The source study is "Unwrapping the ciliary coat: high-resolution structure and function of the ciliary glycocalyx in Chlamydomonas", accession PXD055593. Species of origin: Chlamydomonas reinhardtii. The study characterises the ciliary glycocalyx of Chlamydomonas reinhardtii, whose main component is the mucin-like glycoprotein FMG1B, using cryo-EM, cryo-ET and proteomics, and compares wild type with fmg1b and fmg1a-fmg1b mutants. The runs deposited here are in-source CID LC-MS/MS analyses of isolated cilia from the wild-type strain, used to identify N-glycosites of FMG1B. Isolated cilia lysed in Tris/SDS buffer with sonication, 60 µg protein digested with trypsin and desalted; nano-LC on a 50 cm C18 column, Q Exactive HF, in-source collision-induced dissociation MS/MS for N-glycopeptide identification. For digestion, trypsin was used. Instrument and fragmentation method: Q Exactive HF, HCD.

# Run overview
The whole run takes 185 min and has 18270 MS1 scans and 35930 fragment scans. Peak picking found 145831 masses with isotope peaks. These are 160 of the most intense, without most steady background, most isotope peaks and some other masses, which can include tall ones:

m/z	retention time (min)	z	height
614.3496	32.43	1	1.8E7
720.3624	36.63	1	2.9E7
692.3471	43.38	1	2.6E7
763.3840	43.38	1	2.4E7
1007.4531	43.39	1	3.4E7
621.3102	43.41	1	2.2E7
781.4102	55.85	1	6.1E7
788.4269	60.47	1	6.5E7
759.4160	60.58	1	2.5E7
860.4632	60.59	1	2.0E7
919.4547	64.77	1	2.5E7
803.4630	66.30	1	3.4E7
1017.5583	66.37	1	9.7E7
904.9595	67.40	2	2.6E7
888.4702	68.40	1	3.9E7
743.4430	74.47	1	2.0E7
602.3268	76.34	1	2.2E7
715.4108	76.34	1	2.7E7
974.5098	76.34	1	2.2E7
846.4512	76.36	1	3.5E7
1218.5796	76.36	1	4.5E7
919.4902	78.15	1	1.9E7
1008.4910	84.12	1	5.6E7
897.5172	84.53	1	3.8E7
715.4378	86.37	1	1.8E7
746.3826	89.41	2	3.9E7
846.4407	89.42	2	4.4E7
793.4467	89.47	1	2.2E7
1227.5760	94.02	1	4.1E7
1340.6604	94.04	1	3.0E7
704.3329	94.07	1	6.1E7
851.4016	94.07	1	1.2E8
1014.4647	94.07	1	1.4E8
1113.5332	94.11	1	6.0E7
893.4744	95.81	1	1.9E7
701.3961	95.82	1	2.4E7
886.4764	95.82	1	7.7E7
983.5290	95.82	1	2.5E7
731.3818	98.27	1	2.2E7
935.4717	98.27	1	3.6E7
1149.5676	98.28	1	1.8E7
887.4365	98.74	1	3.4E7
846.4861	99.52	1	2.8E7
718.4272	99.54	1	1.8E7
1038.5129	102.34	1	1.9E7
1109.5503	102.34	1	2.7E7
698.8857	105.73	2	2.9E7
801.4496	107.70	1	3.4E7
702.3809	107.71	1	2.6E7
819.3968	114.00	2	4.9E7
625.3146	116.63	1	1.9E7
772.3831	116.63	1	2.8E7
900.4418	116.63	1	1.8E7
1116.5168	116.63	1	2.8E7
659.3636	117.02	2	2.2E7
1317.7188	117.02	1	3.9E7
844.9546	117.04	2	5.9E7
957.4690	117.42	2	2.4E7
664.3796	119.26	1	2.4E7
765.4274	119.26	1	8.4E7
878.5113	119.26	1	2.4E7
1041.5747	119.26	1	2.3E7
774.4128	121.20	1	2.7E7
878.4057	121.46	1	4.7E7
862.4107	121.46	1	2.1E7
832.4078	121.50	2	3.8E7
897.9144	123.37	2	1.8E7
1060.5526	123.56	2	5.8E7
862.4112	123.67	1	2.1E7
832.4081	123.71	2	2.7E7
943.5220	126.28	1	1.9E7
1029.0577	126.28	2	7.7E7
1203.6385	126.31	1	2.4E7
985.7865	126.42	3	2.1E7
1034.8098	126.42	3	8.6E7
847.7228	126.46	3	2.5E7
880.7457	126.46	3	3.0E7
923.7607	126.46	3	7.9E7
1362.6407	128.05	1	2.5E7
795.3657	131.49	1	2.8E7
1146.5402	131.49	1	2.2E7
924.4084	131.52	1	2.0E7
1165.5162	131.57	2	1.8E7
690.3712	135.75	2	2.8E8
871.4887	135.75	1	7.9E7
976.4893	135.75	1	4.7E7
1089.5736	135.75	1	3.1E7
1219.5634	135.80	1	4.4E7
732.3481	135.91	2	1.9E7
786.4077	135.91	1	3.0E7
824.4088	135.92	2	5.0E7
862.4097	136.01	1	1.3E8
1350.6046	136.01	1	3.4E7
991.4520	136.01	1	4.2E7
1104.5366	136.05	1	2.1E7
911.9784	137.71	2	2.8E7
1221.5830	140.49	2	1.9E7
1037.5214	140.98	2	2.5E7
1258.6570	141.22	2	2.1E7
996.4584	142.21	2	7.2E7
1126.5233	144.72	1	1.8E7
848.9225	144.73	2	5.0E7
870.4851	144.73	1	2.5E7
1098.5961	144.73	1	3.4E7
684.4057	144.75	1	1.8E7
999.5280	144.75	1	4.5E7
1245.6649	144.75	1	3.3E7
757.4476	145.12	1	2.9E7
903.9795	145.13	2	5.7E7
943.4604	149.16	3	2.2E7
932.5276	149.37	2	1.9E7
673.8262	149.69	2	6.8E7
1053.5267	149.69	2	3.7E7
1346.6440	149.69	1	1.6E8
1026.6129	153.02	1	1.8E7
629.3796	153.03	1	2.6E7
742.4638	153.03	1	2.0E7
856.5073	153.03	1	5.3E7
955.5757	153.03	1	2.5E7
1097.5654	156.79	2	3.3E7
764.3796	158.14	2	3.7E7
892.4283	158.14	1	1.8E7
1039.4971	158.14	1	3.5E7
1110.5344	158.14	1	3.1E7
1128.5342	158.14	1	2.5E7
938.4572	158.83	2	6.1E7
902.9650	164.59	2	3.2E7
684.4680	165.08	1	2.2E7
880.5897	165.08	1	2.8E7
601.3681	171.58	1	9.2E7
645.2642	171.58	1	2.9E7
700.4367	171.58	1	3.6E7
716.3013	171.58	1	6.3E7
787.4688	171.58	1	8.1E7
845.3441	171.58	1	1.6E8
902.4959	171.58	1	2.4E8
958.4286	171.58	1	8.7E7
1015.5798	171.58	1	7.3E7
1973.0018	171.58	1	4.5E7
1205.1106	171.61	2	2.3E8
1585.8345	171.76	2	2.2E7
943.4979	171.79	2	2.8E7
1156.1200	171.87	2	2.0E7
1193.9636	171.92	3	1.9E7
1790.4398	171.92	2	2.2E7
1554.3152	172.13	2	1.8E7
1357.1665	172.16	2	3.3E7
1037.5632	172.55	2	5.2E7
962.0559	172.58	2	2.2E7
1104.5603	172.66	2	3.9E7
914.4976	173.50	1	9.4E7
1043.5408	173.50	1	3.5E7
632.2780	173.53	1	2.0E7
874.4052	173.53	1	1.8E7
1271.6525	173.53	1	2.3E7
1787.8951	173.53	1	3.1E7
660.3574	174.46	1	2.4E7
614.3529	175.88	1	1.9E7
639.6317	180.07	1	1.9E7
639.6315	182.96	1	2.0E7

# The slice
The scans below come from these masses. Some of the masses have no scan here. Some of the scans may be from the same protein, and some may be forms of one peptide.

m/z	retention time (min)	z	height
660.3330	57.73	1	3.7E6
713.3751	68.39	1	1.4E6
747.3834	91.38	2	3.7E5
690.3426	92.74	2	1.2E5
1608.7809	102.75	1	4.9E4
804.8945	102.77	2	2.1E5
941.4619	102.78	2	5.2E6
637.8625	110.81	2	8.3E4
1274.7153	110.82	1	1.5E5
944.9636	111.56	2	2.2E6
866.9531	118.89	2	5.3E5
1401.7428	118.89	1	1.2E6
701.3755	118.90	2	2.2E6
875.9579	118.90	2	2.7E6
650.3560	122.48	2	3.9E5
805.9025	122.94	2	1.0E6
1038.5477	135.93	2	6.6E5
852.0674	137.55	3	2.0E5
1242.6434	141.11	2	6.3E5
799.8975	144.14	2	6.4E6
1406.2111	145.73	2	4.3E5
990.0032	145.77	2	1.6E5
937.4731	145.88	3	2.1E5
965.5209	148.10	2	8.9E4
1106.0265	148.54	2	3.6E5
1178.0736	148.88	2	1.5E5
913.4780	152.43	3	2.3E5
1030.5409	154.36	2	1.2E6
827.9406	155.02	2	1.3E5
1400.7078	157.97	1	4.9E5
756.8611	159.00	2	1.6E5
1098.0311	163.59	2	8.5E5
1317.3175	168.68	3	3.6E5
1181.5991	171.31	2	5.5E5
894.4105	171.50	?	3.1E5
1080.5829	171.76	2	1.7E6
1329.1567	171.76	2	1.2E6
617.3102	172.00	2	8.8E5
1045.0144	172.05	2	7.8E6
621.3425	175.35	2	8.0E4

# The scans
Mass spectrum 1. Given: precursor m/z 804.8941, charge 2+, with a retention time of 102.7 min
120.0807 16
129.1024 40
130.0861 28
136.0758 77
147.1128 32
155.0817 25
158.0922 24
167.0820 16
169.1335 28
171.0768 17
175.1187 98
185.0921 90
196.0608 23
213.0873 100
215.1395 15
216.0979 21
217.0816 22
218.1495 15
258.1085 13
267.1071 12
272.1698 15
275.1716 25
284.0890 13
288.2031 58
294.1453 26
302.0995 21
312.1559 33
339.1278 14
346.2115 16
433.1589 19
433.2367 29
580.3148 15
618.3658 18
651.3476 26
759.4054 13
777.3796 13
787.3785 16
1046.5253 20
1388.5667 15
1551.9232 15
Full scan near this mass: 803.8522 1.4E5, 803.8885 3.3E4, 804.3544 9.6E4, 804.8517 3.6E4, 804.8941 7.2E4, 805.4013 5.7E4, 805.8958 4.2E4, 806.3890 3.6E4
ID: DPVTTDDTIAFSAGAK (prob. 99%)
From: Tyrosine-protein kinase ephrin type A/B receptor-like domain-containing protein (CHLRE_16g650600v5, A8J9H7)
Fragment assignments:
147.11	y1
218.15	y2
275.17	y3
346.21	y4
433.24	y5
580.31	y6
651.35	y7
213.09	b2
312.16	b3
129.10	y1-H2O
130.09	y1-NH3
294.15	b3-H2O
185.09	a2
216.10	int(SAG)
433.16	int(TTDD)
120.08	F immonium

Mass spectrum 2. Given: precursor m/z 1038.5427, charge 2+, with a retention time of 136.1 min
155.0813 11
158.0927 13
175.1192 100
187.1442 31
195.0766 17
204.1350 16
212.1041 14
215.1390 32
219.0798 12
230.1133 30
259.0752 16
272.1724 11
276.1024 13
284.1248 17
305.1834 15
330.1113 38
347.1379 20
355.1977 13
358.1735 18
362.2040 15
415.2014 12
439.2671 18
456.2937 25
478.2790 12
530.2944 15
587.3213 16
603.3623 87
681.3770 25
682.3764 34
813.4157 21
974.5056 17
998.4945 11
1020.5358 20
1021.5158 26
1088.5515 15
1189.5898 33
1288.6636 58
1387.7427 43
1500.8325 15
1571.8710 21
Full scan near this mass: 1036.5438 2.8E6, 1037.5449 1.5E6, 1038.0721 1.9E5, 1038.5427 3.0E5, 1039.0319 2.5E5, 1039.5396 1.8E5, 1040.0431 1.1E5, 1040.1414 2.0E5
ID: TQQM[+15.9949]ALVVTNAANDFPALR (prob. 99%)
From: Tyrosine-protein kinase ephrin type A/B receptor-like domain-containing protein (CHLRE_16g650600v5, A8J9H7)
Fragment assignments:
175.12	y1
456.29	y4
603.36	y5
974.51	y9
1088.55	y10
1189.59	y11
1288.66	y12
1387.74	y13
1500.83	y14
1571.87	y15
230.11	b2
358.17	b3
158.09	y1-NH3
439.27	y4-NH3
212.10	b2-H2O
219.08	int(M[+15.9949]A)
276.10	int(QM[+15.9949])
347.14	int(QM[+15.9949]A)

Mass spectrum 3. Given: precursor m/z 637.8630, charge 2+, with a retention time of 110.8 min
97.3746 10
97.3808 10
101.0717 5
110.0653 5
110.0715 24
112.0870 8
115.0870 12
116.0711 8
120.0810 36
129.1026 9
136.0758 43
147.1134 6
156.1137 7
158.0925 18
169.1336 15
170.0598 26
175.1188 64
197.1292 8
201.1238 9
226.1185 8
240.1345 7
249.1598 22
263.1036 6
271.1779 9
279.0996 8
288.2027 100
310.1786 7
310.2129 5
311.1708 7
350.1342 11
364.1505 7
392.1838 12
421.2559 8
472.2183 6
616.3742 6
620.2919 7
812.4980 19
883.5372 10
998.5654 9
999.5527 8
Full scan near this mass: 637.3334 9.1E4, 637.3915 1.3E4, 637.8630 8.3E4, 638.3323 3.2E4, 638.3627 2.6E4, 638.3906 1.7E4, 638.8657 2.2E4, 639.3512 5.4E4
ID: IYDAPVGGTLLR (prob. 99%)
From: Tyrosine-protein kinase ephrin type A/B receptor-like domain-containing protein (CHLRE_16g650600v5, A8J9H7)
Fragment assignments:
175.12	y1
288.20	y2
616.37	y6
812.50	y8
883.54	y9
998.57	y10
392.18	b3
158.09	y1-NH3
271.18	y2-NH3
249.16	a2
169.13	int(PV-CO)
197.13	int(PV)
279.10	int(YD)
311.17	int(PVGG)
350.13	int(YDA)
112.09	R-NH3 immonium
136.08	Y immonium

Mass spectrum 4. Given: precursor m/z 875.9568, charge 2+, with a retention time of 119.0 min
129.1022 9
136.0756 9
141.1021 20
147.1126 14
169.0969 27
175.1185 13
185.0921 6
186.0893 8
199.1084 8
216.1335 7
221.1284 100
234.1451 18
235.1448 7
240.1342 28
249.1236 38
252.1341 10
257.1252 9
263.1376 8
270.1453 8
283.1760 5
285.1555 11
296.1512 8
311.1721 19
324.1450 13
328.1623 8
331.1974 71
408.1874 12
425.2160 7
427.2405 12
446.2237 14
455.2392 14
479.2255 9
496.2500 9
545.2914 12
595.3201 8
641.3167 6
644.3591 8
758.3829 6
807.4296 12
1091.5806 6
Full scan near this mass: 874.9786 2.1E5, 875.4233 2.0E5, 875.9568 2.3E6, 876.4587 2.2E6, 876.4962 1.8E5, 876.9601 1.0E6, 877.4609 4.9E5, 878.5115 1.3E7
ID: TFTPAAANAVYVVDPSK (prob. 99%)
From: Tyrosine-protein kinase ephrin type A/B receptor-like domain-containing protein (CHLRE_16g650600v5, A8J9H7)
Fragment assignments:
147.11	y1
234.15	y2
331.20	y3
446.22	y4
545.29	y5
644.36	y6
807.43	y7
1091.58	y10
249.12	b2
129.10	y1-H2O
216.13	y2-H2O
221.13	a2
141.10	int(PA-CO)
169.10	int(PA)
185.09	int(PS)
199.11	int(TP)
235.14	int(VY-CO)
240.13	int(PAA)
252.13	int(TPA-H2O)
257.13	int(AAN)
263.14	int(VY)
270.15	int(TPA)
285.16	int(NAV)
311.17	int(PAAA)
328.16	int(AAAN)
425.22	int(PAAAN)
496.25	int(PAAANA)
136.08	Y immonium

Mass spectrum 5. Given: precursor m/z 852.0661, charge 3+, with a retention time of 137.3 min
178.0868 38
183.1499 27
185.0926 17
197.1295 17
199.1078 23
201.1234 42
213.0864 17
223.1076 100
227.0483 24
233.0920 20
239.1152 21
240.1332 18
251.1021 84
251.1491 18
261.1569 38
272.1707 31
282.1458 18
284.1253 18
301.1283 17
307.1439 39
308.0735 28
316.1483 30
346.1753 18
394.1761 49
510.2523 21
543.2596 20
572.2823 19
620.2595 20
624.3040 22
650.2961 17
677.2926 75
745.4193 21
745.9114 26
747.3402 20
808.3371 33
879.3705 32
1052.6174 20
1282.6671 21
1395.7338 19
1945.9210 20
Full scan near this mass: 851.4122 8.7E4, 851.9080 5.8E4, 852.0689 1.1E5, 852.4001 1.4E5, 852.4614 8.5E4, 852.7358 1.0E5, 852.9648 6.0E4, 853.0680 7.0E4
ID: YSIDPTTYHFVTHLAMGPESC[+57.0215]K (prob. 90%)
From: Tyrosine-protein kinase ephrin type A/B receptor-like domain-containing protein (CHLRE_16g650600v5, A8J9H7)
Fragment assignments:
307.14	y2
394.18	y3
677.29	y6
808.34	y7
879.37	y8
251.10	b2
233.09	b2-H2O
346.18	b3-H2O
223.11	a2
185.09	int(DP-CO)
199.11	int(PT)
201.12	int(SI)
213.09	int(DP)
239.12	int(TH)
251.15	int(HL)
284.13	int(GPE)
301.13	int(YH)
316.15	int(SID)

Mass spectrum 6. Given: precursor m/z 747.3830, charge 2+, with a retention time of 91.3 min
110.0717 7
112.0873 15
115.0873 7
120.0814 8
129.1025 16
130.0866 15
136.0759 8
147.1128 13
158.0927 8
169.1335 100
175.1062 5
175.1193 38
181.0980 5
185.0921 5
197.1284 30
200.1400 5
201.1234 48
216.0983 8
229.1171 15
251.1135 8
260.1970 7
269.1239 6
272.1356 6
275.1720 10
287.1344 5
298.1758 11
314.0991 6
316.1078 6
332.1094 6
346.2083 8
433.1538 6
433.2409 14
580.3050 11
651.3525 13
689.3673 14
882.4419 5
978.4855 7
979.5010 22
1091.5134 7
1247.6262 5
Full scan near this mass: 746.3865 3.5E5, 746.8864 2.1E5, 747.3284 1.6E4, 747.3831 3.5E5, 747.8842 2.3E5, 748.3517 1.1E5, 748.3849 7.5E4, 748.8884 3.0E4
Compared with scan 1, the neutral mass is about 115.02 Da lighter. Shared peaks include scan 1's y1, y3, y4, y5, y6 and y7. Moved by the same mass: that scan's b3 to 197.13 (b2 here).
ID: PVTTDDTIAFSAGAK (prob. 99%)
From: Tyrosine-protein kinase ephrin type A/B receptor-like domain-containing protein (CHLRE_16g650600v5, A8J9H7)
Fragment assignments:
147.11	y1
275.17	y3
346.21	y4
433.24	y5
580.31	y6
651.35	y7
197.13	b2
298.18	b3
129.10	y1-H2O
130.09	y1-NH3
200.14	y2-H2O
201.12	y2-NH3
169.13	a2
216.10	int(SAG)
287.13	int(SAGA)
314.10	int(TDD-H2O)
332.11	int(TDD)
433.15	int(TTDD)
120.08	F immonium

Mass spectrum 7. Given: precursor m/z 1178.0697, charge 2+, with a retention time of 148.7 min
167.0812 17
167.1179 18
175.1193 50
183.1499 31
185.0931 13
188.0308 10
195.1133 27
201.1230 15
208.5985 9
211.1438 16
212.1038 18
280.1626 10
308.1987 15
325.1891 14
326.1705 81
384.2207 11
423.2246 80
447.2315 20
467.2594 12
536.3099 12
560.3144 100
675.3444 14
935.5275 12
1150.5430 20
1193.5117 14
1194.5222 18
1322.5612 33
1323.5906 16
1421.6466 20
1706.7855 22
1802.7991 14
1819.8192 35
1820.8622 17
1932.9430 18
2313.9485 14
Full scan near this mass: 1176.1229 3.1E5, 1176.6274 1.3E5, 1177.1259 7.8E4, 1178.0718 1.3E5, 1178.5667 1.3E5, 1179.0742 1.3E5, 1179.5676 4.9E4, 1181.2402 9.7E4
ID: PPLDLGGGNLVEQC[+57.0215]TEDLGSQR (prob. 99%)
From: Tyrosine-protein kinase ephrin type A/B receptor-like domain-containing protein (CHLRE_16g650600v5, A8J9H7)
Fragment assignments:
175.12	y1
447.23	y4
560.31	y5
675.34	y6
1193.51	y10
1322.56	y11
1421.65	y12
1819.82	y17
1932.94	y18
195.11	b2
308.20	b3
423.22	b4
536.31	b5
1802.80	y17-NH3
167.12	a2
183.15	int(PL-CO)
211.14	int(PL)
326.17	int(PLD)
1194.52	y10 iso1

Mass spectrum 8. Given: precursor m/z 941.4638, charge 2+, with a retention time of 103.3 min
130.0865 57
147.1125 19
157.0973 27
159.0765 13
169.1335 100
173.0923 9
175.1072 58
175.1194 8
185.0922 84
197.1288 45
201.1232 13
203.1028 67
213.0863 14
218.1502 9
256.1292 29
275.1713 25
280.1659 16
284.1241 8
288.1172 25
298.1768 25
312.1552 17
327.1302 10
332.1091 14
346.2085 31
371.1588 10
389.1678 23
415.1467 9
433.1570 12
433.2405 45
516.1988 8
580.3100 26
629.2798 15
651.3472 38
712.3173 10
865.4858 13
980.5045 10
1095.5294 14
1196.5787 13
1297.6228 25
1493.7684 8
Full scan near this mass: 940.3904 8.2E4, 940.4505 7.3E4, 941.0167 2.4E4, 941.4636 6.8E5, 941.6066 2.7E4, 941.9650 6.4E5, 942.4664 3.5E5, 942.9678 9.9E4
Against scan 1, this peptide measures about 273.14 Da heavier. The two peak together, so the shorter may have broken off the longer in the ion source. Shared peaks include scan 1's y1, y2, y3, y4, y5, y6 and y7.
ID: TTADPVTTDDTIAFSAGAK (prob. 99%)
From: Tyrosine-protein kinase ephrin type A/B receptor-like domain-containing protein (CHLRE_16g650600v5, A8J9H7)
Fragment assignments:
147.11	y1
218.15	y2
275.17	y3
346.21	y4
433.24	y5
580.31	y6
651.35	y7
865.49	y9
980.50	y10
1095.53	y11
1196.58	y12
1297.62	y13
203.10	b2
389.17	b4
130.09	y1-NH3
201.12	y2-NH3
185.09	b2-H2O
256.13	b3-H2O
371.16	b4-H2O
175.11	a2
159.08	int(SA)
169.13	int(PV-CO)
173.09	int(TA)
197.13	int(PV)
213.09	int(DP)
280.17	int(PVT-H2O)
284.12	int(ADP)
288.12	int(TAD)
298.18	int(PVT)
312.16	int(DPV)
332.11	int(TDD)
433.16	int(TTDD)
629.28	int(PVTTDD)

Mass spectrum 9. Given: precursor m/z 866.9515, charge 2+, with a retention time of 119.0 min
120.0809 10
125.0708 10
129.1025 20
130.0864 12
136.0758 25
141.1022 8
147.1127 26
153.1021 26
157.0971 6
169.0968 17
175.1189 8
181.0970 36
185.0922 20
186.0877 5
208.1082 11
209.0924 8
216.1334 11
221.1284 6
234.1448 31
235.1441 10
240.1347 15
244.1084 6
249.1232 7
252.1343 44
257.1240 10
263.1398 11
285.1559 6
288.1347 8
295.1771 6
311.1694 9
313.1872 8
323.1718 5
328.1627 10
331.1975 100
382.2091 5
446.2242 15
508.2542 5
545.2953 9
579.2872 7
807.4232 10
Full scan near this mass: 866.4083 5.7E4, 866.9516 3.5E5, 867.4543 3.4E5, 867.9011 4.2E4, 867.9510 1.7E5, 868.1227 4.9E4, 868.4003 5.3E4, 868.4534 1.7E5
ID: TFT[-18.0106]PAAANAVYVVDPSK (prob. 35%)
From: Tyrosine-protein kinase ephrin type A/B receptor-like domain-containing protein (CHLRE_16g650600v5, A8J9H7), if the peptide is right
Fragment assignments:
147.11	y1
234.14	y2
331.20	y3
446.22	y4
545.30	y5
807.42	y7
249.12	b2
129.10	y1-H2O
130.09	y1-NH3
216.13	y2-H2O
313.19	y3-H2O
221.13	a2
141.10	int(PA-CO)
153.10	int(T[-18.0106]P-CO)
157.10	int(PS-CO)
169.10	int(PA)
181.10	int(T[-18.0106]P)
185.09	int(PS)
186.09	int(AN)
235.14	int(VY-CO)
240.13	int(PAA)
252.13	int(T[-18.0106]PA)
257.12	int(AAN)
263.14	int(VY)
285.16	int(NAV)
311.17	int(PAAA)
323.17	int(T[-18.0106]PAA)
328.16	int(FT[-18.0106]P)
120.08	F immonium
136.08	Y immonium

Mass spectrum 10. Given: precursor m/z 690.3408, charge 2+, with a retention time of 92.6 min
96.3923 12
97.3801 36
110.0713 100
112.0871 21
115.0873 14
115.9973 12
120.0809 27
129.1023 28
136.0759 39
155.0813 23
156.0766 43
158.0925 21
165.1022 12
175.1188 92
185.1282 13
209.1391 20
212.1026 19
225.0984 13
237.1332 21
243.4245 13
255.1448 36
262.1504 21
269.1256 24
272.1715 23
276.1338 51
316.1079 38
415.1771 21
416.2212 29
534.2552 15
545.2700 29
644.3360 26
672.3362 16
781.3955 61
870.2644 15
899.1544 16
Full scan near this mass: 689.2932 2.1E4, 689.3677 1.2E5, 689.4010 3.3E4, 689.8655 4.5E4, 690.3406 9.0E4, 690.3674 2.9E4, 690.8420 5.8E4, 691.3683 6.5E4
ID: SGGPNSVHVEGSPR (prob. 90%)
From: GMP synthase [glutamine-hydrolyzing] (CHLRE_02g092900v5, Q84UB2)
Fragment assignments:
175.12	y1
272.17	y2
416.22	y4
545.27	y5
644.34	y6
781.40	y7
158.09	y1-NH3
255.14	y2-NH3
155.08	int(GP)
209.14	int(VH-CO)
212.10	int(PN)
237.13	int(VH)
269.13	int(GPN)
110.07	H immonium
112.09	R-NH3 immonium

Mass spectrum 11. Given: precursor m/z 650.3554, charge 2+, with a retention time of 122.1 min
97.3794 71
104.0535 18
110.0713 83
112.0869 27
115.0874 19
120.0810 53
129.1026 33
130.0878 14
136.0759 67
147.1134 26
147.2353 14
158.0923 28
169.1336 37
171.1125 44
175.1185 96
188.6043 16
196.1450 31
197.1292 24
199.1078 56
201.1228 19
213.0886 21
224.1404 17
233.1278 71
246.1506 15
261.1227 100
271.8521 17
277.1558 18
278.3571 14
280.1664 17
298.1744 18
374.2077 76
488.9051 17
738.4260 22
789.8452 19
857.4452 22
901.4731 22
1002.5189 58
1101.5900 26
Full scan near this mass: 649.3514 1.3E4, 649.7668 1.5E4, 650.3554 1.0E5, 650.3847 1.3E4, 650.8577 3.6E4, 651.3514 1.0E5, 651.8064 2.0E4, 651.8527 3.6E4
ID: TPVTYTFTITR (prob. 99%)
From: Tyrosine-protein kinase ephrin type A/B receptor-like domain-containing protein (CHLRE_16g650600v5, A8J9H7)
Fragment assignments:
175.12	y1
901.47	y7
1002.52	y8
1101.59	y9
199.11	b2
298.17	b3
158.09	y1-NH3
280.17	b3-H2O
171.11	a2
112.09	R-NH3 immonium
120.08	F immonium
136.08	Y immonium

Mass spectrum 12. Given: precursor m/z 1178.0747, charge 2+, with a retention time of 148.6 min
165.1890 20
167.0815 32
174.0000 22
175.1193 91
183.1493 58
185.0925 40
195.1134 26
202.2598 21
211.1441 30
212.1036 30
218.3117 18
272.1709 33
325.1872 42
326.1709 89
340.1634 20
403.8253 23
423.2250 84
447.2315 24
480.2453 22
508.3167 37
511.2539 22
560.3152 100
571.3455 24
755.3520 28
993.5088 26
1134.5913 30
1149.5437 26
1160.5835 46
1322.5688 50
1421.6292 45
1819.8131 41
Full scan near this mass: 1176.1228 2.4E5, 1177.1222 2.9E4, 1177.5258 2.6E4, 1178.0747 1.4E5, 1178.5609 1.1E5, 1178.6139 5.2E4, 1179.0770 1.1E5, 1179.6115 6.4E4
Same precursor as scan 7 and at about the same time. Recurring here: scan 7's b2, b4, y1, y4, y5, y11, y12 and y17.
ID: PPLDLGGGNLVEQC[+57.0215]TEDLGSQR (prob. 90%)
From: Tyrosine-protein kinase ephrin type A/B receptor-like domain-containing protein (CHLRE_16g650600v5, A8J9H7)
Fragment assignments:
175.12	y1
447.23	y4
560.32	y5
1322.57	y11
1421.63	y12
1819.81	y17
195.11	b2
423.23	b4
326.17	int(PLD)

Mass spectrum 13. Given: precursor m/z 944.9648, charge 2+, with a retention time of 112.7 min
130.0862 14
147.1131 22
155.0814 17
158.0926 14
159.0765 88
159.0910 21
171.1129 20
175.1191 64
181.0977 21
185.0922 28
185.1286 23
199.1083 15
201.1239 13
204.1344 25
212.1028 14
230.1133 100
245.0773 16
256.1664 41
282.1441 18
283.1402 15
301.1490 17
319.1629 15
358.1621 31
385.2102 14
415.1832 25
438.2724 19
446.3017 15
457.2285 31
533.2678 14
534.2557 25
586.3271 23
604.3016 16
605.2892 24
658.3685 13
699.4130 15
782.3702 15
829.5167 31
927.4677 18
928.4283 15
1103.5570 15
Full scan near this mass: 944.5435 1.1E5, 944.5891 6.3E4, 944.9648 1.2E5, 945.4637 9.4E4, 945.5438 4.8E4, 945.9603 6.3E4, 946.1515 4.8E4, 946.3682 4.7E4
ID: TGAAPTTDAGWAALAGSAN[+0.9840]GK (prob. 85%)
From: Tyrosine-protein kinase ephrin type A/B receptor-like domain-containing protein (CHLRE_16g650600v5, A8J9H7)
Fragment assignments:
147.11	y1
204.13	y2
319.16	y3
534.26	y6
605.29	y7
1103.56	y12
159.08	b2
230.11	b3
301.15	b4
130.09	y1-NH3
212.10	b3-H2O
283.14	b4-H2O
171.11	int(PT-CO)
181.10	int(PT-H2O)
185.13	int(AL)
199.11	int(PT)
256.17	int(AAL)
415.18	int(PTTD)
159.09	W immonium

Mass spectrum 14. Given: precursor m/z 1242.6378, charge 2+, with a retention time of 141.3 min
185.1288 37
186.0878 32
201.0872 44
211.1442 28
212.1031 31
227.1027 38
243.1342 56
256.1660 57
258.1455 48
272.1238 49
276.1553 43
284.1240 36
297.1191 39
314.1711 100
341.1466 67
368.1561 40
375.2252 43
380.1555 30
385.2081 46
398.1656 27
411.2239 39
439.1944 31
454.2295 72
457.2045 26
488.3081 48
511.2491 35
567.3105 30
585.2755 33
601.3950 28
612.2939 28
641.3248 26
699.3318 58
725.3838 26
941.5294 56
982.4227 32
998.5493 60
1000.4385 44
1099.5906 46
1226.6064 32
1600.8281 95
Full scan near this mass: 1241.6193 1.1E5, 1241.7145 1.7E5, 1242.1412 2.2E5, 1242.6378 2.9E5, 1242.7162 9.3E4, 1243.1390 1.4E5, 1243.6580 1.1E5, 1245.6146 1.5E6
ID: AALEAEGGALPEGFATGPGGEIIVEK picked at isotope +1 (prob. 90%)
From: Kinesin-like protein (FLA8, A7LGV1)
Fragment assignments:
276.16	y2
375.23	y3
488.31	y4
601.40	y5
941.53	y9
998.55	y10
1099.59	y11
1600.83	y16
256.17	b3
385.21	b4
699.33	b8
258.15	y2-H2O
186.09	int(GGA)
212.10	int(GPG)
284.12	int(PEG)
314.17	int(ALE)
341.15	int(PGGE)
411.22	int(ALPE)
454.23	int(PGGEI)
567.31	int(PGGEII)

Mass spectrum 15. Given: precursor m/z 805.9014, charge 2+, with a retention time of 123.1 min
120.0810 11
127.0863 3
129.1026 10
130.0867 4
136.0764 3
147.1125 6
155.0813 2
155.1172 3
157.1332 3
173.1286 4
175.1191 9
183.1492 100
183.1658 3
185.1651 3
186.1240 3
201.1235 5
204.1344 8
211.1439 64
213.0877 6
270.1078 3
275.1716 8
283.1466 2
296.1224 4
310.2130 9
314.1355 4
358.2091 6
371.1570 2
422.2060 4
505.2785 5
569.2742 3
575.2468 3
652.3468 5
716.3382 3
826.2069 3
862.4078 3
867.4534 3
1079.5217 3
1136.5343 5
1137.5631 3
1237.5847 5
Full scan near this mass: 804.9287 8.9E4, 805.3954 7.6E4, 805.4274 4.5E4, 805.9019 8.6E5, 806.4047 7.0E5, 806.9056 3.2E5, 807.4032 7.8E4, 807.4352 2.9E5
ID: PIVTGPDTNFFM[+15.9949]AGK (prob. 99%)
From: Tyrosine-protein kinase ephrin type A/B receptor-like domain-containing protein (CHLRE_16g650600v5, A8J9H7)
Fragment assignments:
147.11	y1
204.13	y2
275.17	y3
422.21	y4
569.27	y5
716.34	y6
211.14	b2
310.21	b3
129.10	y1-H2O
130.09	y1-NH3
186.12	y2-H2O
358.21	y4-CH4SO
505.28	y5-CH4SO
652.35	y6-CH4SO
1136.53	y11-CH4SO
1237.58	y12-CH4SO
183.15	a2
127.09	int(GP-CO)
155.08	int(GP)
173.13	int(VT-CO)
201.12	int(VT)
213.09	int(PD)
270.11	int(GPD)
296.12	int(PDT-H2O)
314.14	int(PDT)
371.16	int(TGPD)
575.25	int(PDTNF)
120.08	F immonium

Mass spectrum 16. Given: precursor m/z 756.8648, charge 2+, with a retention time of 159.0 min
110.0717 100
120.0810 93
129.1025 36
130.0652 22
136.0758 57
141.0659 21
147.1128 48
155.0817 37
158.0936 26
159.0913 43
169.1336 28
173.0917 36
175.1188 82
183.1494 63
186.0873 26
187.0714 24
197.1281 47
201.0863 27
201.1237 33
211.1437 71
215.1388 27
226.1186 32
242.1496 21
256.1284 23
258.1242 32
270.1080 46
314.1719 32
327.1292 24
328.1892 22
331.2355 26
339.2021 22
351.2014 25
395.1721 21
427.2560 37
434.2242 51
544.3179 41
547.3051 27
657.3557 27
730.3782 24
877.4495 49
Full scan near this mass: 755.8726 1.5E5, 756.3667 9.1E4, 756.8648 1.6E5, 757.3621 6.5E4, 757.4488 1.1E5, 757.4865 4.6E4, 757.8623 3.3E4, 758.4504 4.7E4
ID: ATDANYFADQQLR (prob. 85%)
From: Tyrosine-protein kinase ephrin type A/B receptor-like domain-containing protein (CHLRE_16g650600v5, A8J9H7)
Fragment assignments:
175.12	y1
544.32	y4
730.38	y6
877.45	y7
173.09	b2
158.09	y1-NH3
155.08	b2-H2O
270.11	b3-H2O
120.08	F immonium
136.08	Y immonium

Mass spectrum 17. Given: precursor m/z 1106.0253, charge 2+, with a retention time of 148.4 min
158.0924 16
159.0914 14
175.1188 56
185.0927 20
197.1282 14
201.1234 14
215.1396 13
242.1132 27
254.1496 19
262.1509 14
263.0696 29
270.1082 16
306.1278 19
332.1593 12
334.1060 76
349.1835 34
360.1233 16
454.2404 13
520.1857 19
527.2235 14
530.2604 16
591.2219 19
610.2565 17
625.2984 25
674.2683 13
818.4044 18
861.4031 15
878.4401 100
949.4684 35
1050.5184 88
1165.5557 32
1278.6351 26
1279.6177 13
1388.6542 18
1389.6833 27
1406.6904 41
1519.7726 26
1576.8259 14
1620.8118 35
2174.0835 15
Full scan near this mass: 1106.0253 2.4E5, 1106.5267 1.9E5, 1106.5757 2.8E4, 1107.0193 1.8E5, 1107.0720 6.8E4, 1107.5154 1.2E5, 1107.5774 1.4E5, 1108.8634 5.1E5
ID: ADM[+15.9949]WATIQLDTAPGVFESSR (prob. 99%)
From: Tyrosine-protein kinase ephrin type A/B receptor-like domain-containing protein (CHLRE_16g650600v5, A8J9H7)
Fragment assignments:
175.12	y1
262.15	y2
349.18	y3
625.30	y5
878.44	y8
949.47	y9
1050.52	y10
1165.56	y11
1278.64	y12
1406.69	y13
1519.77	y14
1620.81	y15
334.11	b3
520.19	b4
591.22	b5
158.09	y1-NH3
332.16	y3-NH3
861.40	y8-NH3
270.11	b3-CH4SO
527.22	b5-CH4SO
674.27	b6-H2O
197.13	int(TI-H2O)
215.14	int(TI)
254.15	int(PGV)
263.07	int(DM[+15.9949])
530.26	int(PGVFE)
159.09	W immonium

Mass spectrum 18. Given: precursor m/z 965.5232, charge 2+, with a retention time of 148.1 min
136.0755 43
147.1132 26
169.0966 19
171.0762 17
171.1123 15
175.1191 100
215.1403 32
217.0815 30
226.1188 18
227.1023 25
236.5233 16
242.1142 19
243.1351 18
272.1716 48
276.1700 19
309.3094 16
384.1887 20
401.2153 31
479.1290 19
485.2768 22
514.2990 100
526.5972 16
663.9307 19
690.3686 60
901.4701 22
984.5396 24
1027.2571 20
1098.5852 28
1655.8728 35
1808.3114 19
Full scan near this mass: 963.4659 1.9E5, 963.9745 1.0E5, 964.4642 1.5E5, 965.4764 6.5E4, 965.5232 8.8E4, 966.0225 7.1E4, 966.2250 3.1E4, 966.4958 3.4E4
ID: FKSENILNLELDLPER (prob. 90%)
From: Kinesin-like protein (FLA8, A7LGV1)
Fragment assignments:
175.12	y1
401.22	y3
514.30	y4
984.54	y8
1098.59	y9
276.17	b2
384.19	y3-NH3

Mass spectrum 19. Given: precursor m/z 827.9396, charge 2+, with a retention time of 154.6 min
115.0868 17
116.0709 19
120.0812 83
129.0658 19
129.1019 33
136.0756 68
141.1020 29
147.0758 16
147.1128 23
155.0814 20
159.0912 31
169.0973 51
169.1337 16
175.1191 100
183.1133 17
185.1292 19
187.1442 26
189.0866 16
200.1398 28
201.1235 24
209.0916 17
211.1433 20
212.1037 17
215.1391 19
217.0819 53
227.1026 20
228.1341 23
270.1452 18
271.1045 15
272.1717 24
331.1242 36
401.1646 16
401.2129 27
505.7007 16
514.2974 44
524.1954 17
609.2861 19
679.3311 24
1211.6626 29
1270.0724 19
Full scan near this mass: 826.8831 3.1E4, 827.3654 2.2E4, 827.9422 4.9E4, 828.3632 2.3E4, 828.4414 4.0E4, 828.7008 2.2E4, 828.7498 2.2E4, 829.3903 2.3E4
Relative to scan 18, this peptide measures about 275.17 Da lighter. The peaks in common include scan 18's y1, y3 and y4.
ID: SENILNLELDLPER (prob. 75%)
From: Kinesin-like protein (FLA8, A7LGV1), if the peptide is right
Fragment assignments:
175.12	y1
401.21	y3
514.30	y4
1211.66	y10
217.08	b2
331.12	b3
189.09	a2

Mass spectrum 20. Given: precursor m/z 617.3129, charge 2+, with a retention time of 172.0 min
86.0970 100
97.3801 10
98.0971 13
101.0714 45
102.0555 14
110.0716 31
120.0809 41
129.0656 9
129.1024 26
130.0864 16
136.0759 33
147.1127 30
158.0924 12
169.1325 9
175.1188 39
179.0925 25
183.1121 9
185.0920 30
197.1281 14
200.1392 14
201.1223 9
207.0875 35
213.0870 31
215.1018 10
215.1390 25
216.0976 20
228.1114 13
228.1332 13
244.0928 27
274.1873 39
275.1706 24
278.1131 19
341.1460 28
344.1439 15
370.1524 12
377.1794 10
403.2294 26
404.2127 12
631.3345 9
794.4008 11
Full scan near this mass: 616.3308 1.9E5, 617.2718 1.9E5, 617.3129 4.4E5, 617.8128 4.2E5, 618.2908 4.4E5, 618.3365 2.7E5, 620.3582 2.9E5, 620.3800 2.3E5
ID: PDQVYNLEGAK (prob. 99%)
From: Tyrosine-protein kinase ephrin type A/B receptor-like domain-containing protein (CHLRE_16g650600v5, A8J9H7)
Fragment assignments:
147.11	y1
275.17	y3
404.21	y4
631.33	y6
794.40	y7
213.09	b2
341.15	b3
129.10	y1-H2O
130.09	y1-NH3
200.14	y2-H2O
201.12	y2-NH3
185.09	a2
377.18	int(VYN)
86.10	L/I immonium
101.07	Q immonium
102.06	E immonium
136.08	Y immonium

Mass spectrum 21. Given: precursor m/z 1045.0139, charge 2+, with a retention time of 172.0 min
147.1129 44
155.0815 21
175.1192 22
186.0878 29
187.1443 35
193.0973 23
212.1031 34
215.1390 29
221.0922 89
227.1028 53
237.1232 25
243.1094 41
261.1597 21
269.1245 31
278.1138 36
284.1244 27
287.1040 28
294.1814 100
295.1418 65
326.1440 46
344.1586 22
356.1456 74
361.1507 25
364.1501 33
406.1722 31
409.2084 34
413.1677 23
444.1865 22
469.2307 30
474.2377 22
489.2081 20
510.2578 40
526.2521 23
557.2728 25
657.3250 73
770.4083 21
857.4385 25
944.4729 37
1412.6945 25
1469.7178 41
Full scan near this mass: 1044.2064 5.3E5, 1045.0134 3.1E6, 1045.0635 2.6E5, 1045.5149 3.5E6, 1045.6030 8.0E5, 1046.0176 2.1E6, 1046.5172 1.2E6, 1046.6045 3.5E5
ID: YGGQTLGPEELSSIFTDFK (prob. 99%)
From: EF-hand domain-containing protein (CHLRE_01g034550v5, A0A2K3E6Z0)
Fragment assignments:
147.11	y1
294.18	y2
409.21	y3
510.26	y4
657.33	y5
770.41	y6
857.44	y7
944.47	y8
1412.69	y12
1469.72	y13
221.09	b2
278.11	b3
406.17	b4
489.21	b5-H2O
193.10	a2
155.08	int(GP)
186.09	int(GQ)
187.14	int(TL-CO)
215.14	int(TL)
227.10	int(PE)
243.11	int(GGQ)
261.16	int(IF)
284.12	int(GPE)
344.16	int(GGQT)
356.15	int(PEE)
364.15	int(FTD)
413.17	int(GPEE)
469.23	int(PEEL)

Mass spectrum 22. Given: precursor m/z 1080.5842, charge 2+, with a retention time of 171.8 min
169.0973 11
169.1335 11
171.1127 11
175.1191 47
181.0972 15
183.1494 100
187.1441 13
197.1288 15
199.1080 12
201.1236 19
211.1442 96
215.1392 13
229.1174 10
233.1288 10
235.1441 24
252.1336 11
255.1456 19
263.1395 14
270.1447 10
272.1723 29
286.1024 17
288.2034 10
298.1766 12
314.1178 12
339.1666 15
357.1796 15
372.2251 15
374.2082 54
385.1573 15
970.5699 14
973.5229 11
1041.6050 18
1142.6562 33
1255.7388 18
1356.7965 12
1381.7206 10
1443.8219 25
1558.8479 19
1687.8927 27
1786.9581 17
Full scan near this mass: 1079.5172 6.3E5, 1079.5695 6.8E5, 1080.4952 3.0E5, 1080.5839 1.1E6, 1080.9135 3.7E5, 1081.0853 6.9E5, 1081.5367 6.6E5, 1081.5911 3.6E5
ID: PIYVEDSTLTATLLQSGVPR (prob. 99%)
From: Tyrosine-protein kinase ephrin type A/B receptor-like domain-containing protein (CHLRE_16g650600v5, A8J9H7)
Fragment assignments:
175.12	y1
272.17	y2
970.57	y9
1041.61	y10
1142.66	y11
1255.74	y12
1356.80	y13
1443.82	y14
1558.85	y15
1687.89	y16
1786.96	y17
211.14	b2
374.21	b3
255.15	y2-NH3
183.15	a2
169.13	int(VP-CO)
187.14	int(TL-CO)
197.13	int(VP)
201.12	int(VE-CO)
215.14	int(TL)
229.12	int(VE)
235.14	int(YV-CO)
263.14	int(YV)

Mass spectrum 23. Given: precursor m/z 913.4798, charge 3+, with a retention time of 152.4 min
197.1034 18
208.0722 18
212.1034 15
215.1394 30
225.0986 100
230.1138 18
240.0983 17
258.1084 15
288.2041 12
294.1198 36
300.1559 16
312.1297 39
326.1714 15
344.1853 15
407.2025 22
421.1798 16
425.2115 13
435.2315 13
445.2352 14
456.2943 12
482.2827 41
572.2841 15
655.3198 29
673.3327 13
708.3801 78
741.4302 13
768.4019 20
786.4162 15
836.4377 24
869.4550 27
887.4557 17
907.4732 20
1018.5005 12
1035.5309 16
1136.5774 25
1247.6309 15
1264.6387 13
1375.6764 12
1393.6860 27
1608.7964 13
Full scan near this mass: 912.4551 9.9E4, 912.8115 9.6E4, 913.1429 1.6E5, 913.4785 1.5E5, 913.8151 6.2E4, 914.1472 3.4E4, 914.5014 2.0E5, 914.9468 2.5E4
ID: SHSIFTITIETIEQTQAQPEGHIR picked at isotope +2 (prob. 99%)
From: Kinesin-like protein (FLA8, A7LGV1)
Fragment assignments:
288.20	y2
482.28	y4
708.38	y6
836.44	y7
907.47	y8
1035.53	y9
1136.58	y10
1264.64	y11
1393.69	y12
225.10	b2
312.13	b3
425.21	b4
572.28	b5
673.33	b6
786.42	b7
887.46	b8
445.24	y8-H2O 2+
1018.50	y9-NH3
1375.68	y12-H2O
294.12	b3-H2O
407.20	b4-H2O
655.32	b6-H2O
768.40	b7-H2O
869.46	b8-H2O
435.23	b8-H2O 2+
197.10	a2
212.10	int(QT-H2O)
215.14	int(TI)
230.11	int(QT)
240.10	int(EQ-H2O)
258.11	int(EQ)
421.18	int(PEGH)

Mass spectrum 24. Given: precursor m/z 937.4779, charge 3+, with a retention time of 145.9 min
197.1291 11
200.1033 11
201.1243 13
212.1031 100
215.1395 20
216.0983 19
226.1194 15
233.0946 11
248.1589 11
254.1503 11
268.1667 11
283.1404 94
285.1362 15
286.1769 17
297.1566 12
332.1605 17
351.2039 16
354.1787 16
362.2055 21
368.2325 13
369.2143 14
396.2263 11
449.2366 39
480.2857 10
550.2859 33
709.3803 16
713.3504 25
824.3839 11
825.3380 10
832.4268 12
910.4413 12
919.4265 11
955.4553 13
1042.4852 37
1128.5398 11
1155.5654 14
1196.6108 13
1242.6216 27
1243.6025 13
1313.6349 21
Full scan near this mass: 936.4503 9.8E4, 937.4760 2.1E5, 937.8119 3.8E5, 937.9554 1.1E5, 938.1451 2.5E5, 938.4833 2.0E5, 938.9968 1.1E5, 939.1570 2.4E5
ID: TALTMTNVGAAAPNAIASLSNQYTSGGTK (prob. 90%)
From: Tyrosine-protein kinase ephrin type A/B receptor-like domain-containing protein (CHLRE_16g650600v5, A8J9H7)
Fragment assignments:
248.16	y2
362.21	y4
449.24	y5
550.29	y6
713.35	y7
955.46	y9
1042.49	y10
1155.57	y11
286.18	b3
832.43	b8
824.38	y8-NH3
268.17	b3-H2O
369.21	b4-H2O
200.10	int(GAA)
216.10	int(GGT)
283.14	int(APN)
354.18	int(AAPN)
396.23	int(PNAI)

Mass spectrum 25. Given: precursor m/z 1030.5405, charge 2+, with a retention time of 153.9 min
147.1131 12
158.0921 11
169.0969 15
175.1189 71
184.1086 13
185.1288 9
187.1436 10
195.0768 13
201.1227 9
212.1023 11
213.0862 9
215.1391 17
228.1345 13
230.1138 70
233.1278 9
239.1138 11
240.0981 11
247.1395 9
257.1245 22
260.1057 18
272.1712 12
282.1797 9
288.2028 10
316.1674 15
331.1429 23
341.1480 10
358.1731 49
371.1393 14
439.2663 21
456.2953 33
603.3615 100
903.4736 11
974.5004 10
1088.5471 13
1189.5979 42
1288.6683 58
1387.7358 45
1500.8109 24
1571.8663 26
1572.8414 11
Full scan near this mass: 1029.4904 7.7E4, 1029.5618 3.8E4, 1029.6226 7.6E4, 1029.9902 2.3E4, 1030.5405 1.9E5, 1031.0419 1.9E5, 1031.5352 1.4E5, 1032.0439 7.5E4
Relative to scan 2, this peptide measures about 16.00 Da lighter. Shared peaks include that scan's y5, y9, y10, y11, y12, y13, y14 and y15.
ID: TQQMALVVTNAANDFPALR (prob. 99%)
From: Tyrosine-protein kinase ephrin type A/B receptor-like domain-containing protein (CHLRE_16g650600v5, A8J9H7)
Fragment assignments:
175.12	y1
288.20	y2
456.30	y4
603.36	y5
903.47	y8
974.50	y9
1088.55	y10
1189.60	y11
1288.67	y12
1387.74	y13
1500.81	y14
1571.87	y15
230.11	b2
358.17	b3
158.09	y1-NH3
439.27	y4-NH3
212.10	b2-H2O
213.09	b2-NH3
341.15	b3-NH3
169.10	int(PA)
185.13	int(AL)
201.12	int(VT)
257.12	int(QQ)
260.11	int(QM)
282.18	int(PAL)
316.17	int(MAL)
331.14	int(QMA)

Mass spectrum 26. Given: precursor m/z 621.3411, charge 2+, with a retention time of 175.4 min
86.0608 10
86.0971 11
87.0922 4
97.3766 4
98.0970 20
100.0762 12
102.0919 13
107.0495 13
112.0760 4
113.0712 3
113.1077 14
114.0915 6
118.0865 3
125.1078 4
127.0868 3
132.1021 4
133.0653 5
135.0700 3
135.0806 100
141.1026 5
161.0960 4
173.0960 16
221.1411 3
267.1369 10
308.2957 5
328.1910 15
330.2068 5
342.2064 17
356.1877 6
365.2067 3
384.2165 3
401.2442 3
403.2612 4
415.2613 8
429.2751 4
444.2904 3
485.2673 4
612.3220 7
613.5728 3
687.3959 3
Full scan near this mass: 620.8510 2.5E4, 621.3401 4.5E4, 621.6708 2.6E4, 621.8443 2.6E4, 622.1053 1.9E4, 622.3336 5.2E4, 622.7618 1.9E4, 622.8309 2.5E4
ID: no reliable match

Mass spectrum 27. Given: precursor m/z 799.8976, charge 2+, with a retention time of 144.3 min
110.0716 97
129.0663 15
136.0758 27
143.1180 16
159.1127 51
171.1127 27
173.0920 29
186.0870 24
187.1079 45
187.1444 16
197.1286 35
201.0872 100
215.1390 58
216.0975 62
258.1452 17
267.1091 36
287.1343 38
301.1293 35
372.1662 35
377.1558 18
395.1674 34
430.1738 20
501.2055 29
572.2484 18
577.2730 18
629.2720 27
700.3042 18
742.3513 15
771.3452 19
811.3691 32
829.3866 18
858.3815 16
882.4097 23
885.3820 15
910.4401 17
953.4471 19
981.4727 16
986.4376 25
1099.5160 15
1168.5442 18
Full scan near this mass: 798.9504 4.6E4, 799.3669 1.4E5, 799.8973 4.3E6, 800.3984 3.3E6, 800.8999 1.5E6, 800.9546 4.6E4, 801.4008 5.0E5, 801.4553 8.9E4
ID: GAQRLEDGTAAPC[+57.0215]PR (prob. 55%)
From: Glycosyl transferase CAP10 domain-containing protein (CHLRE_13g603100v5, A0A2K3D185), if the peptide is right
Fragment assignments:
829.39	y8
129.07	b2
1168.54	y11-H2O
910.44	b9-H2O
981.47	b10-H2O

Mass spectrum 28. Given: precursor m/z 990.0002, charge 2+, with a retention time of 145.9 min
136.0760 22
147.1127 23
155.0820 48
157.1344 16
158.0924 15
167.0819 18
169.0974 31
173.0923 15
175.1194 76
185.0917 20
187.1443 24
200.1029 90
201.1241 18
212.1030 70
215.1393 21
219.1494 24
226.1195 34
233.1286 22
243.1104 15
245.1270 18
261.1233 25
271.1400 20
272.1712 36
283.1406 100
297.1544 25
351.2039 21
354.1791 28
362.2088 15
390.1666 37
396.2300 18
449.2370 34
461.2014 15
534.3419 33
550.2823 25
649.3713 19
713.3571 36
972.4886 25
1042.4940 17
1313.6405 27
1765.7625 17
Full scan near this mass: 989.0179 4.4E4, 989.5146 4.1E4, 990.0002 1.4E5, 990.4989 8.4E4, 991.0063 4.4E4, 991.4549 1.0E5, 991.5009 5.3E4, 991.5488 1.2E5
Compared with scan 24, the neutral mass is about 831.43 Da lighter. Recurring here: that scan's y4, y5, y6, y7 and y10.
ID: GAAAPNAIASLSNQYTSGGTK (prob. 90%)
From: Tyrosine-protein kinase ephrin type A/B receptor-like domain-containing protein (CHLRE_16g650600v5, A8J9H7)
Fragment assignments:
147.11	y1
362.21	y4
449.24	y5
550.28	y6
713.36	y7
1042.49	y10
1313.64	y13
200.10	b3
271.14	b4
283.14	int(APN)
354.18	int(AAPN)
136.08	Y immonium

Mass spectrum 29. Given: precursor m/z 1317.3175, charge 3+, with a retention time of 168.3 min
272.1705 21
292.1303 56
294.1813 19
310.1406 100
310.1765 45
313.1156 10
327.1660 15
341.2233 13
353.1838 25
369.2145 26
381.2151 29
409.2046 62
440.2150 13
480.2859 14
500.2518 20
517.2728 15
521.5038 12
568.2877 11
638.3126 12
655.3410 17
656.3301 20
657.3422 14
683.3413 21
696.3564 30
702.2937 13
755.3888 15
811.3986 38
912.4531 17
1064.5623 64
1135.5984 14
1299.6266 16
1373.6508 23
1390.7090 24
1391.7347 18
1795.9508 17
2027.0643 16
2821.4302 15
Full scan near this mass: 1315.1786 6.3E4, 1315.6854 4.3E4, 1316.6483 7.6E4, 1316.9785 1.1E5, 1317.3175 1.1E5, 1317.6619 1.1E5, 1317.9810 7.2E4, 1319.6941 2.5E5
ID: DPPVPPSASSGVQFAC[+57.0215]ALYTGQNVNPASAPSAITDAVYK picked at isotope +2 (prob. 45%); alternatively DPPVPPSASSGVQFAC[+57.0215]ALYTGQN[+0.9840]VNPASAPSAITDAVYK picked at isotope +1 (prob. 5%)
From: Tyrosine-protein kinase ephrin type A/B receptor-like domain-containing protein (CHLRE_16g650600v5, A8J9H7), if the peptide is right
Fragment assignments, taking the likeliest candidate:
310.18	y2
480.29	y4
696.36	y6
1064.56	y10
1135.60	y11
1390.71	y14
310.14	b3
409.20	b4
292.13	b3-H2O
381.22	a4
294.18	int(PPV)
327.17	int(PASA)
353.18	int(PPSA)
369.21	int(PSAI)
440.22	int(PPSAS)

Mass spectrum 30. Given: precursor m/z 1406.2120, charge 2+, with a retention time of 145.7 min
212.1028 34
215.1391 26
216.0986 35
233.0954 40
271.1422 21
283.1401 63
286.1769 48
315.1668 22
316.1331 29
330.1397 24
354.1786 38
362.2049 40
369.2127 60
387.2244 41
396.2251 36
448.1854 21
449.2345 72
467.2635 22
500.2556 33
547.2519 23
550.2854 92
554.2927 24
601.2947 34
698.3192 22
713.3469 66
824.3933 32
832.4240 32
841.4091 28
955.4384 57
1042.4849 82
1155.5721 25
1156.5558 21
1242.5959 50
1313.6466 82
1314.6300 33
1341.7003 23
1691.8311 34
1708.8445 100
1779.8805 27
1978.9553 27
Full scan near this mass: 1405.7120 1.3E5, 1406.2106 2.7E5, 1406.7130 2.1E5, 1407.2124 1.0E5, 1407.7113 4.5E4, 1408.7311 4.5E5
ID: TALTMTNVGAAAPNAIASLSNQYTSGGTK picked at isotope +1 (prob. 98%)
From: Tyrosine-protein kinase ephrin type A/B receptor-like domain-containing protein (CHLRE_16g650600v5, A8J9H7)
Fragment assignments:
362.20	y4
449.23	y5
550.29	y6
713.35	y7
841.41	y8
955.44	y9
1042.48	y10
1155.57	y11
1242.60	y12
1708.84	y17
1779.88	y18
1978.96	y21
286.18	b3
387.22	b4
832.42	b8
1313.65	b14
824.39	y8-NH3
1691.83	y17-NH3
369.21	b4-H2O
500.26	b5-H2O
601.29	b6-H2O
212.10	int(PN)
215.14	int(LT)
216.10	int(TN)
233.10	int(TM)
271.14	int(NVG)
283.14	int(APN)
315.17	int(TNV)
330.14	int(SNQ)
354.18	int(AAPN)
396.23	int(PNAI)
448.19	int(TMTN)
467.26	int(PNAIA)
554.29	int(PNAIAS)

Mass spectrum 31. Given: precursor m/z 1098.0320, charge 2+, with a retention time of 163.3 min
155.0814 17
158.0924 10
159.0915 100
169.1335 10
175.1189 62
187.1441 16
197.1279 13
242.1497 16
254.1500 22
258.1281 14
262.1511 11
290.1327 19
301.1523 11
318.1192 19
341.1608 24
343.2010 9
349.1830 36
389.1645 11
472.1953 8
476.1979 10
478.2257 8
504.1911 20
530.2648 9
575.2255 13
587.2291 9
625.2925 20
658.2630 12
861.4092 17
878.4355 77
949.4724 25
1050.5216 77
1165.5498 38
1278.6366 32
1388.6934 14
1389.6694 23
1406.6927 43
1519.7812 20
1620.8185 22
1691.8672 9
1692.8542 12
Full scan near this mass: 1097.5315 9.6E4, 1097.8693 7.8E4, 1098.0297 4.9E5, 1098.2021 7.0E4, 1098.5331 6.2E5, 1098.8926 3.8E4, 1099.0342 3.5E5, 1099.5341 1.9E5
Compared with scan 17, the neutral mass is about 15.99 Da lighter. Shared peaks include scan 17's y8, y9, y10, y11, y12, y13, y14 and y15. Shifted by that mass: scan 17's b4 to 504.19, b5 to 575.23.
ID: ADMWATIQLDTAPGVFESSR (prob. 99%)
From: Tyrosine-protein kinase ephrin type A/B receptor-like domain-containing protein (CHLRE_16g650600v5, A8J9H7)
Fragment assignments:
175.12	y1
262.15	y2
349.18	y3
478.23	y4
625.29	y5
878.44	y8
949.47	y9
1050.52	y10
1165.55	y11
1278.64	y12
1406.69	y13
1519.78	y14
1620.82	y15
1691.87	y16
504.19	b4
575.23	b5
158.09	y1-NH3
861.41	y8-NH3
1389.67	y13-NH3
658.26	b6-H2O
476.20	a4
155.08	int(PG)
242.15	int(IQ)
254.15	int(PGV)
389.16	int(MWA)
530.26	int(PGVFE)
159.09	W immonium

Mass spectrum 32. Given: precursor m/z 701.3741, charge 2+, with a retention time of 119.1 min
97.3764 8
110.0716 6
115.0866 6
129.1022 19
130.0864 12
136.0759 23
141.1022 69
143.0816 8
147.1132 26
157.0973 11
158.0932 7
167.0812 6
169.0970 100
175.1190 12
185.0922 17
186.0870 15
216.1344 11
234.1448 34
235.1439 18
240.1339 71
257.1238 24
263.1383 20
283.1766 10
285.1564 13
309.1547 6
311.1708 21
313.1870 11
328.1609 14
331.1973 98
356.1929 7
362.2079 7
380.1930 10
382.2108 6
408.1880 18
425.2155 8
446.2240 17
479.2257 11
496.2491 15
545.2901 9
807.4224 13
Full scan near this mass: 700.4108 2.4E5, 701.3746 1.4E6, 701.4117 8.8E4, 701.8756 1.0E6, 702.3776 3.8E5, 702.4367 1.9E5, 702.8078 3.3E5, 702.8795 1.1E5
Compared with scan 4, the neutral mass is about 349.17 Da lighter. The two peak together, so the shorter may have broken off the longer in the ion source. Shared peaks include scan 4's y1, y2, y3, y4, y5 and y7.
ID: PAAANAVYVVDPSK (prob. 99%)
From: Tyrosine-protein kinase ephrin type A/B receptor-like domain-containing protein (CHLRE_16g650600v5, A8J9H7)
Fragment assignments:
147.11	y1
234.14	y2
331.20	y3
446.22	y4
545.29	y5
807.42	y7
169.10	b2
240.13	b3
311.17	b4
425.22	b5
496.25	b6
129.10	y1-H2O
130.09	y1-NH3
216.13	y2-H2O
313.19	y3-H2O
408.19	b5-NH3
479.23	b6-NH3
141.10	a2
283.18	a4
115.09	int(AA-CO)
143.08	int(AA)
157.10	int(PS-CO)
158.09	int(AN-CO)
167.08	int(PS-H2O)
185.09	int(PS)
186.09	int(AN)
235.14	int(VY-CO)
257.12	int(AAN)
263.14	int(VY)
285.16	int(NAV)
328.16	int(AAAN)
356.19	int(ANAV)
362.21	int(VYV)
136.08	Y immonium

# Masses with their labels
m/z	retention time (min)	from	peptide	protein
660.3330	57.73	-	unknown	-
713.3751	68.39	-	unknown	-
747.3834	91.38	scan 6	PVTTDDTIAFSAGAK	Tyrosine-protein kinase ephrin type A/B receptor-like domain-containing protein (A8J9H7)
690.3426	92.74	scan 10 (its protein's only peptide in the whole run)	SGGPNSVHVEGSPR	GMP synthase [glutamine-hydrolyzing] (Q84UB2) (rests on one peptide)
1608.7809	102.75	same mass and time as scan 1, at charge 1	DPVTTDDTIAFSAGAK	Tyrosine-protein kinase ephrin type A/B receptor-like domain-containing protein (A8J9H7)
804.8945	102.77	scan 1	DPVTTDDTIAFSAGAK	Tyrosine-protein kinase ephrin type A/B receptor-like domain-containing protein (A8J9H7)
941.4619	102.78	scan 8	TTADPVTTDDTIAFSAGAK	Tyrosine-protein kinase ephrin type A/B receptor-like domain-containing protein (A8J9H7)
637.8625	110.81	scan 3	IYDAPVGGTLLR	Tyrosine-protein kinase ephrin type A/B receptor-like domain-containing protein (A8J9H7)
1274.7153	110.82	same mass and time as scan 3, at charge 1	IYDAPVGGTLLR	Tyrosine-protein kinase ephrin type A/B receptor-like domain-containing protein (A8J9H7)
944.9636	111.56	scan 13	TGAAPTTDAGWAALAGSAN[+0.9840]GK	Tyrosine-protein kinase ephrin type A/B receptor-like domain-containing protein (A8J9H7)
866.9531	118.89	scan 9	TFT[-18.0106]PAAANAVYVVDPSK (only a guess)	Tyrosine-protein kinase ephrin type A/B receptor-like domain-containing protein (A8J9H7), if the peptide is right
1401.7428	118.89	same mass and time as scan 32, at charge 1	PAAANAVYVVDPSK	Tyrosine-protein kinase ephrin type A/B receptor-like domain-containing protein (A8J9H7)
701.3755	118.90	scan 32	PAAANAVYVVDPSK	Tyrosine-protein kinase ephrin type A/B receptor-like domain-containing protein (A8J9H7)
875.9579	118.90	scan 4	TFTPAAANAVYVVDPSK	Tyrosine-protein kinase ephrin type A/B receptor-like domain-containing protein (A8J9H7)
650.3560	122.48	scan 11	TPVTYTFTITR	Tyrosine-protein kinase ephrin type A/B receptor-like domain-containing protein (A8J9H7)
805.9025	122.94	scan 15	PIVTGPDTNFFM[+15.9949]AGK	Tyrosine-protein kinase ephrin type A/B receptor-like domain-containing protein (A8J9H7)
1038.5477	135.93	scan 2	TQQM[+15.9949]ALVVTNAANDFPALR	Tyrosine-protein kinase ephrin type A/B receptor-like domain-containing protein (A8J9H7)
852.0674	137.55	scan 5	YSIDPTTYHFVTHLAMGPESC[+57.0215]K	Tyrosine-protein kinase ephrin type A/B receptor-like domain-containing protein (A8J9H7)
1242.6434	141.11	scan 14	AALEAEGGALPEGFATGPGGEIIVEK picked at isotope +1	FLA8
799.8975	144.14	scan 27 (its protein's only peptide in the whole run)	GAQRLEDGTAAPC[+57.0215]PR (uncertain)	Glycosyl transferase CAP10 domain-containing protein (A0A2K3D185), if the peptide is right (rests on one peptide)
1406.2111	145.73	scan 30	TALTMTNVGAAAPNAIASLSNQYTSGGTK picked at isotope +1	Tyrosine-protein kinase ephrin type A/B receptor-like domain-containing protein (A8J9H7)
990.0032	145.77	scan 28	GAAAPNAIASLSNQYTSGGTK	Tyrosine-protein kinase ephrin type A/B receptor-like domain-containing protein (A8J9H7)
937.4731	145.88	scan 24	TALTMTNVGAAAPNAIASLSNQYTSGGTK	Tyrosine-protein kinase ephrin type A/B receptor-like domain-containing protein (A8J9H7)
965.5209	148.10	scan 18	FKSENILNLELDLPER	FLA8
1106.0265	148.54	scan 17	ADM[+15.9949]WATIQLDTAPGVFESSR	Tyrosine-protein kinase ephrin type A/B receptor-like domain-containing protein (A8J9H7)
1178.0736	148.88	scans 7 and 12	PPLDLGGGNLVEQC[+57.0215]TEDLGSQR	Tyrosine-protein kinase ephrin type A/B receptor-like domain-containing protein (A8J9H7)
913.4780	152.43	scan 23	SHSIFTITIETIEQTQAQPEGHIR picked at isotope +2	FLA8
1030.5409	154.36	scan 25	TQQMALVVTNAANDFPALR	Tyrosine-protein kinase ephrin type A/B receptor-like domain-containing protein (A8J9H7)
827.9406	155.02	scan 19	SENILNLELDLPER (uncertain)	FLA8, if the peptide is right
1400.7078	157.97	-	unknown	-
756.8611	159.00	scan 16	ATDANYFADQQLR	Tyrosine-protein kinase ephrin type A/B receptor-like domain-containing protein (A8J9H7)
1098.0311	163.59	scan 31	ADMWATIQLDTAPGVFESSR	Tyrosine-protein kinase ephrin type A/B receptor-like domain-containing protein (A8J9H7)
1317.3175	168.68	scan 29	DPPVPPSASSGVQFAC[+57.0215]ALYTGQNVNPASAPSAITDAVYK picked at isotope +2 (only a guess)	Tyrosine-protein kinase ephrin type A/B receptor-like domain-containing protein (A8J9H7), if the peptide is right
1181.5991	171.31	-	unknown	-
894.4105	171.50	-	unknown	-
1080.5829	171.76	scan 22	PIYVEDSTLTATLLQSGVPR	Tyrosine-protein kinase ephrin type A/B receptor-like domain-containing protein (A8J9H7)
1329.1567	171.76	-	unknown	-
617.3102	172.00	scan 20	PDQVYNLEGAK	Tyrosine-protein kinase ephrin type A/B receptor-like domain-containing protein (A8J9H7)
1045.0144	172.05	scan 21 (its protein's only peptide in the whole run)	YGGQTLGPEELSSIFTDFK	EF-hand domain-containing protein (A0A2K3E6Z0) (rests on one peptide)
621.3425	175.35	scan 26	unknown	-

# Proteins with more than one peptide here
- Scans 1, 2, 3, 4, 5, 6, 7, 8, 11, 12, 13, 15, 16, 17, 20, 22, 24, 25, 28, 30, 31 and 32: 18 peptides of Tyrosine-protein kinase ephrin type A/B receptor-like domain-containing protein (CHLRE_16g650600v5, A8J9H7). These scans cover residues 148-167, 187-206, 224-234, 240-268, 392-410, 433-461, 667-687, 880-890, 1085-1097, 1264-1285, 1494-1512, 1528-1542 and 1815-1836 of its 1987 residues. Scans 9 and 29 may belong here too.
- Scans 14, 18 and 23: 3 peptides of Kinesin-like protein (FLA8, A7LGV1). These scans cover residues 210-233, 363-388 and 688-703 of its 768 residues. Scan 19 may belong here too.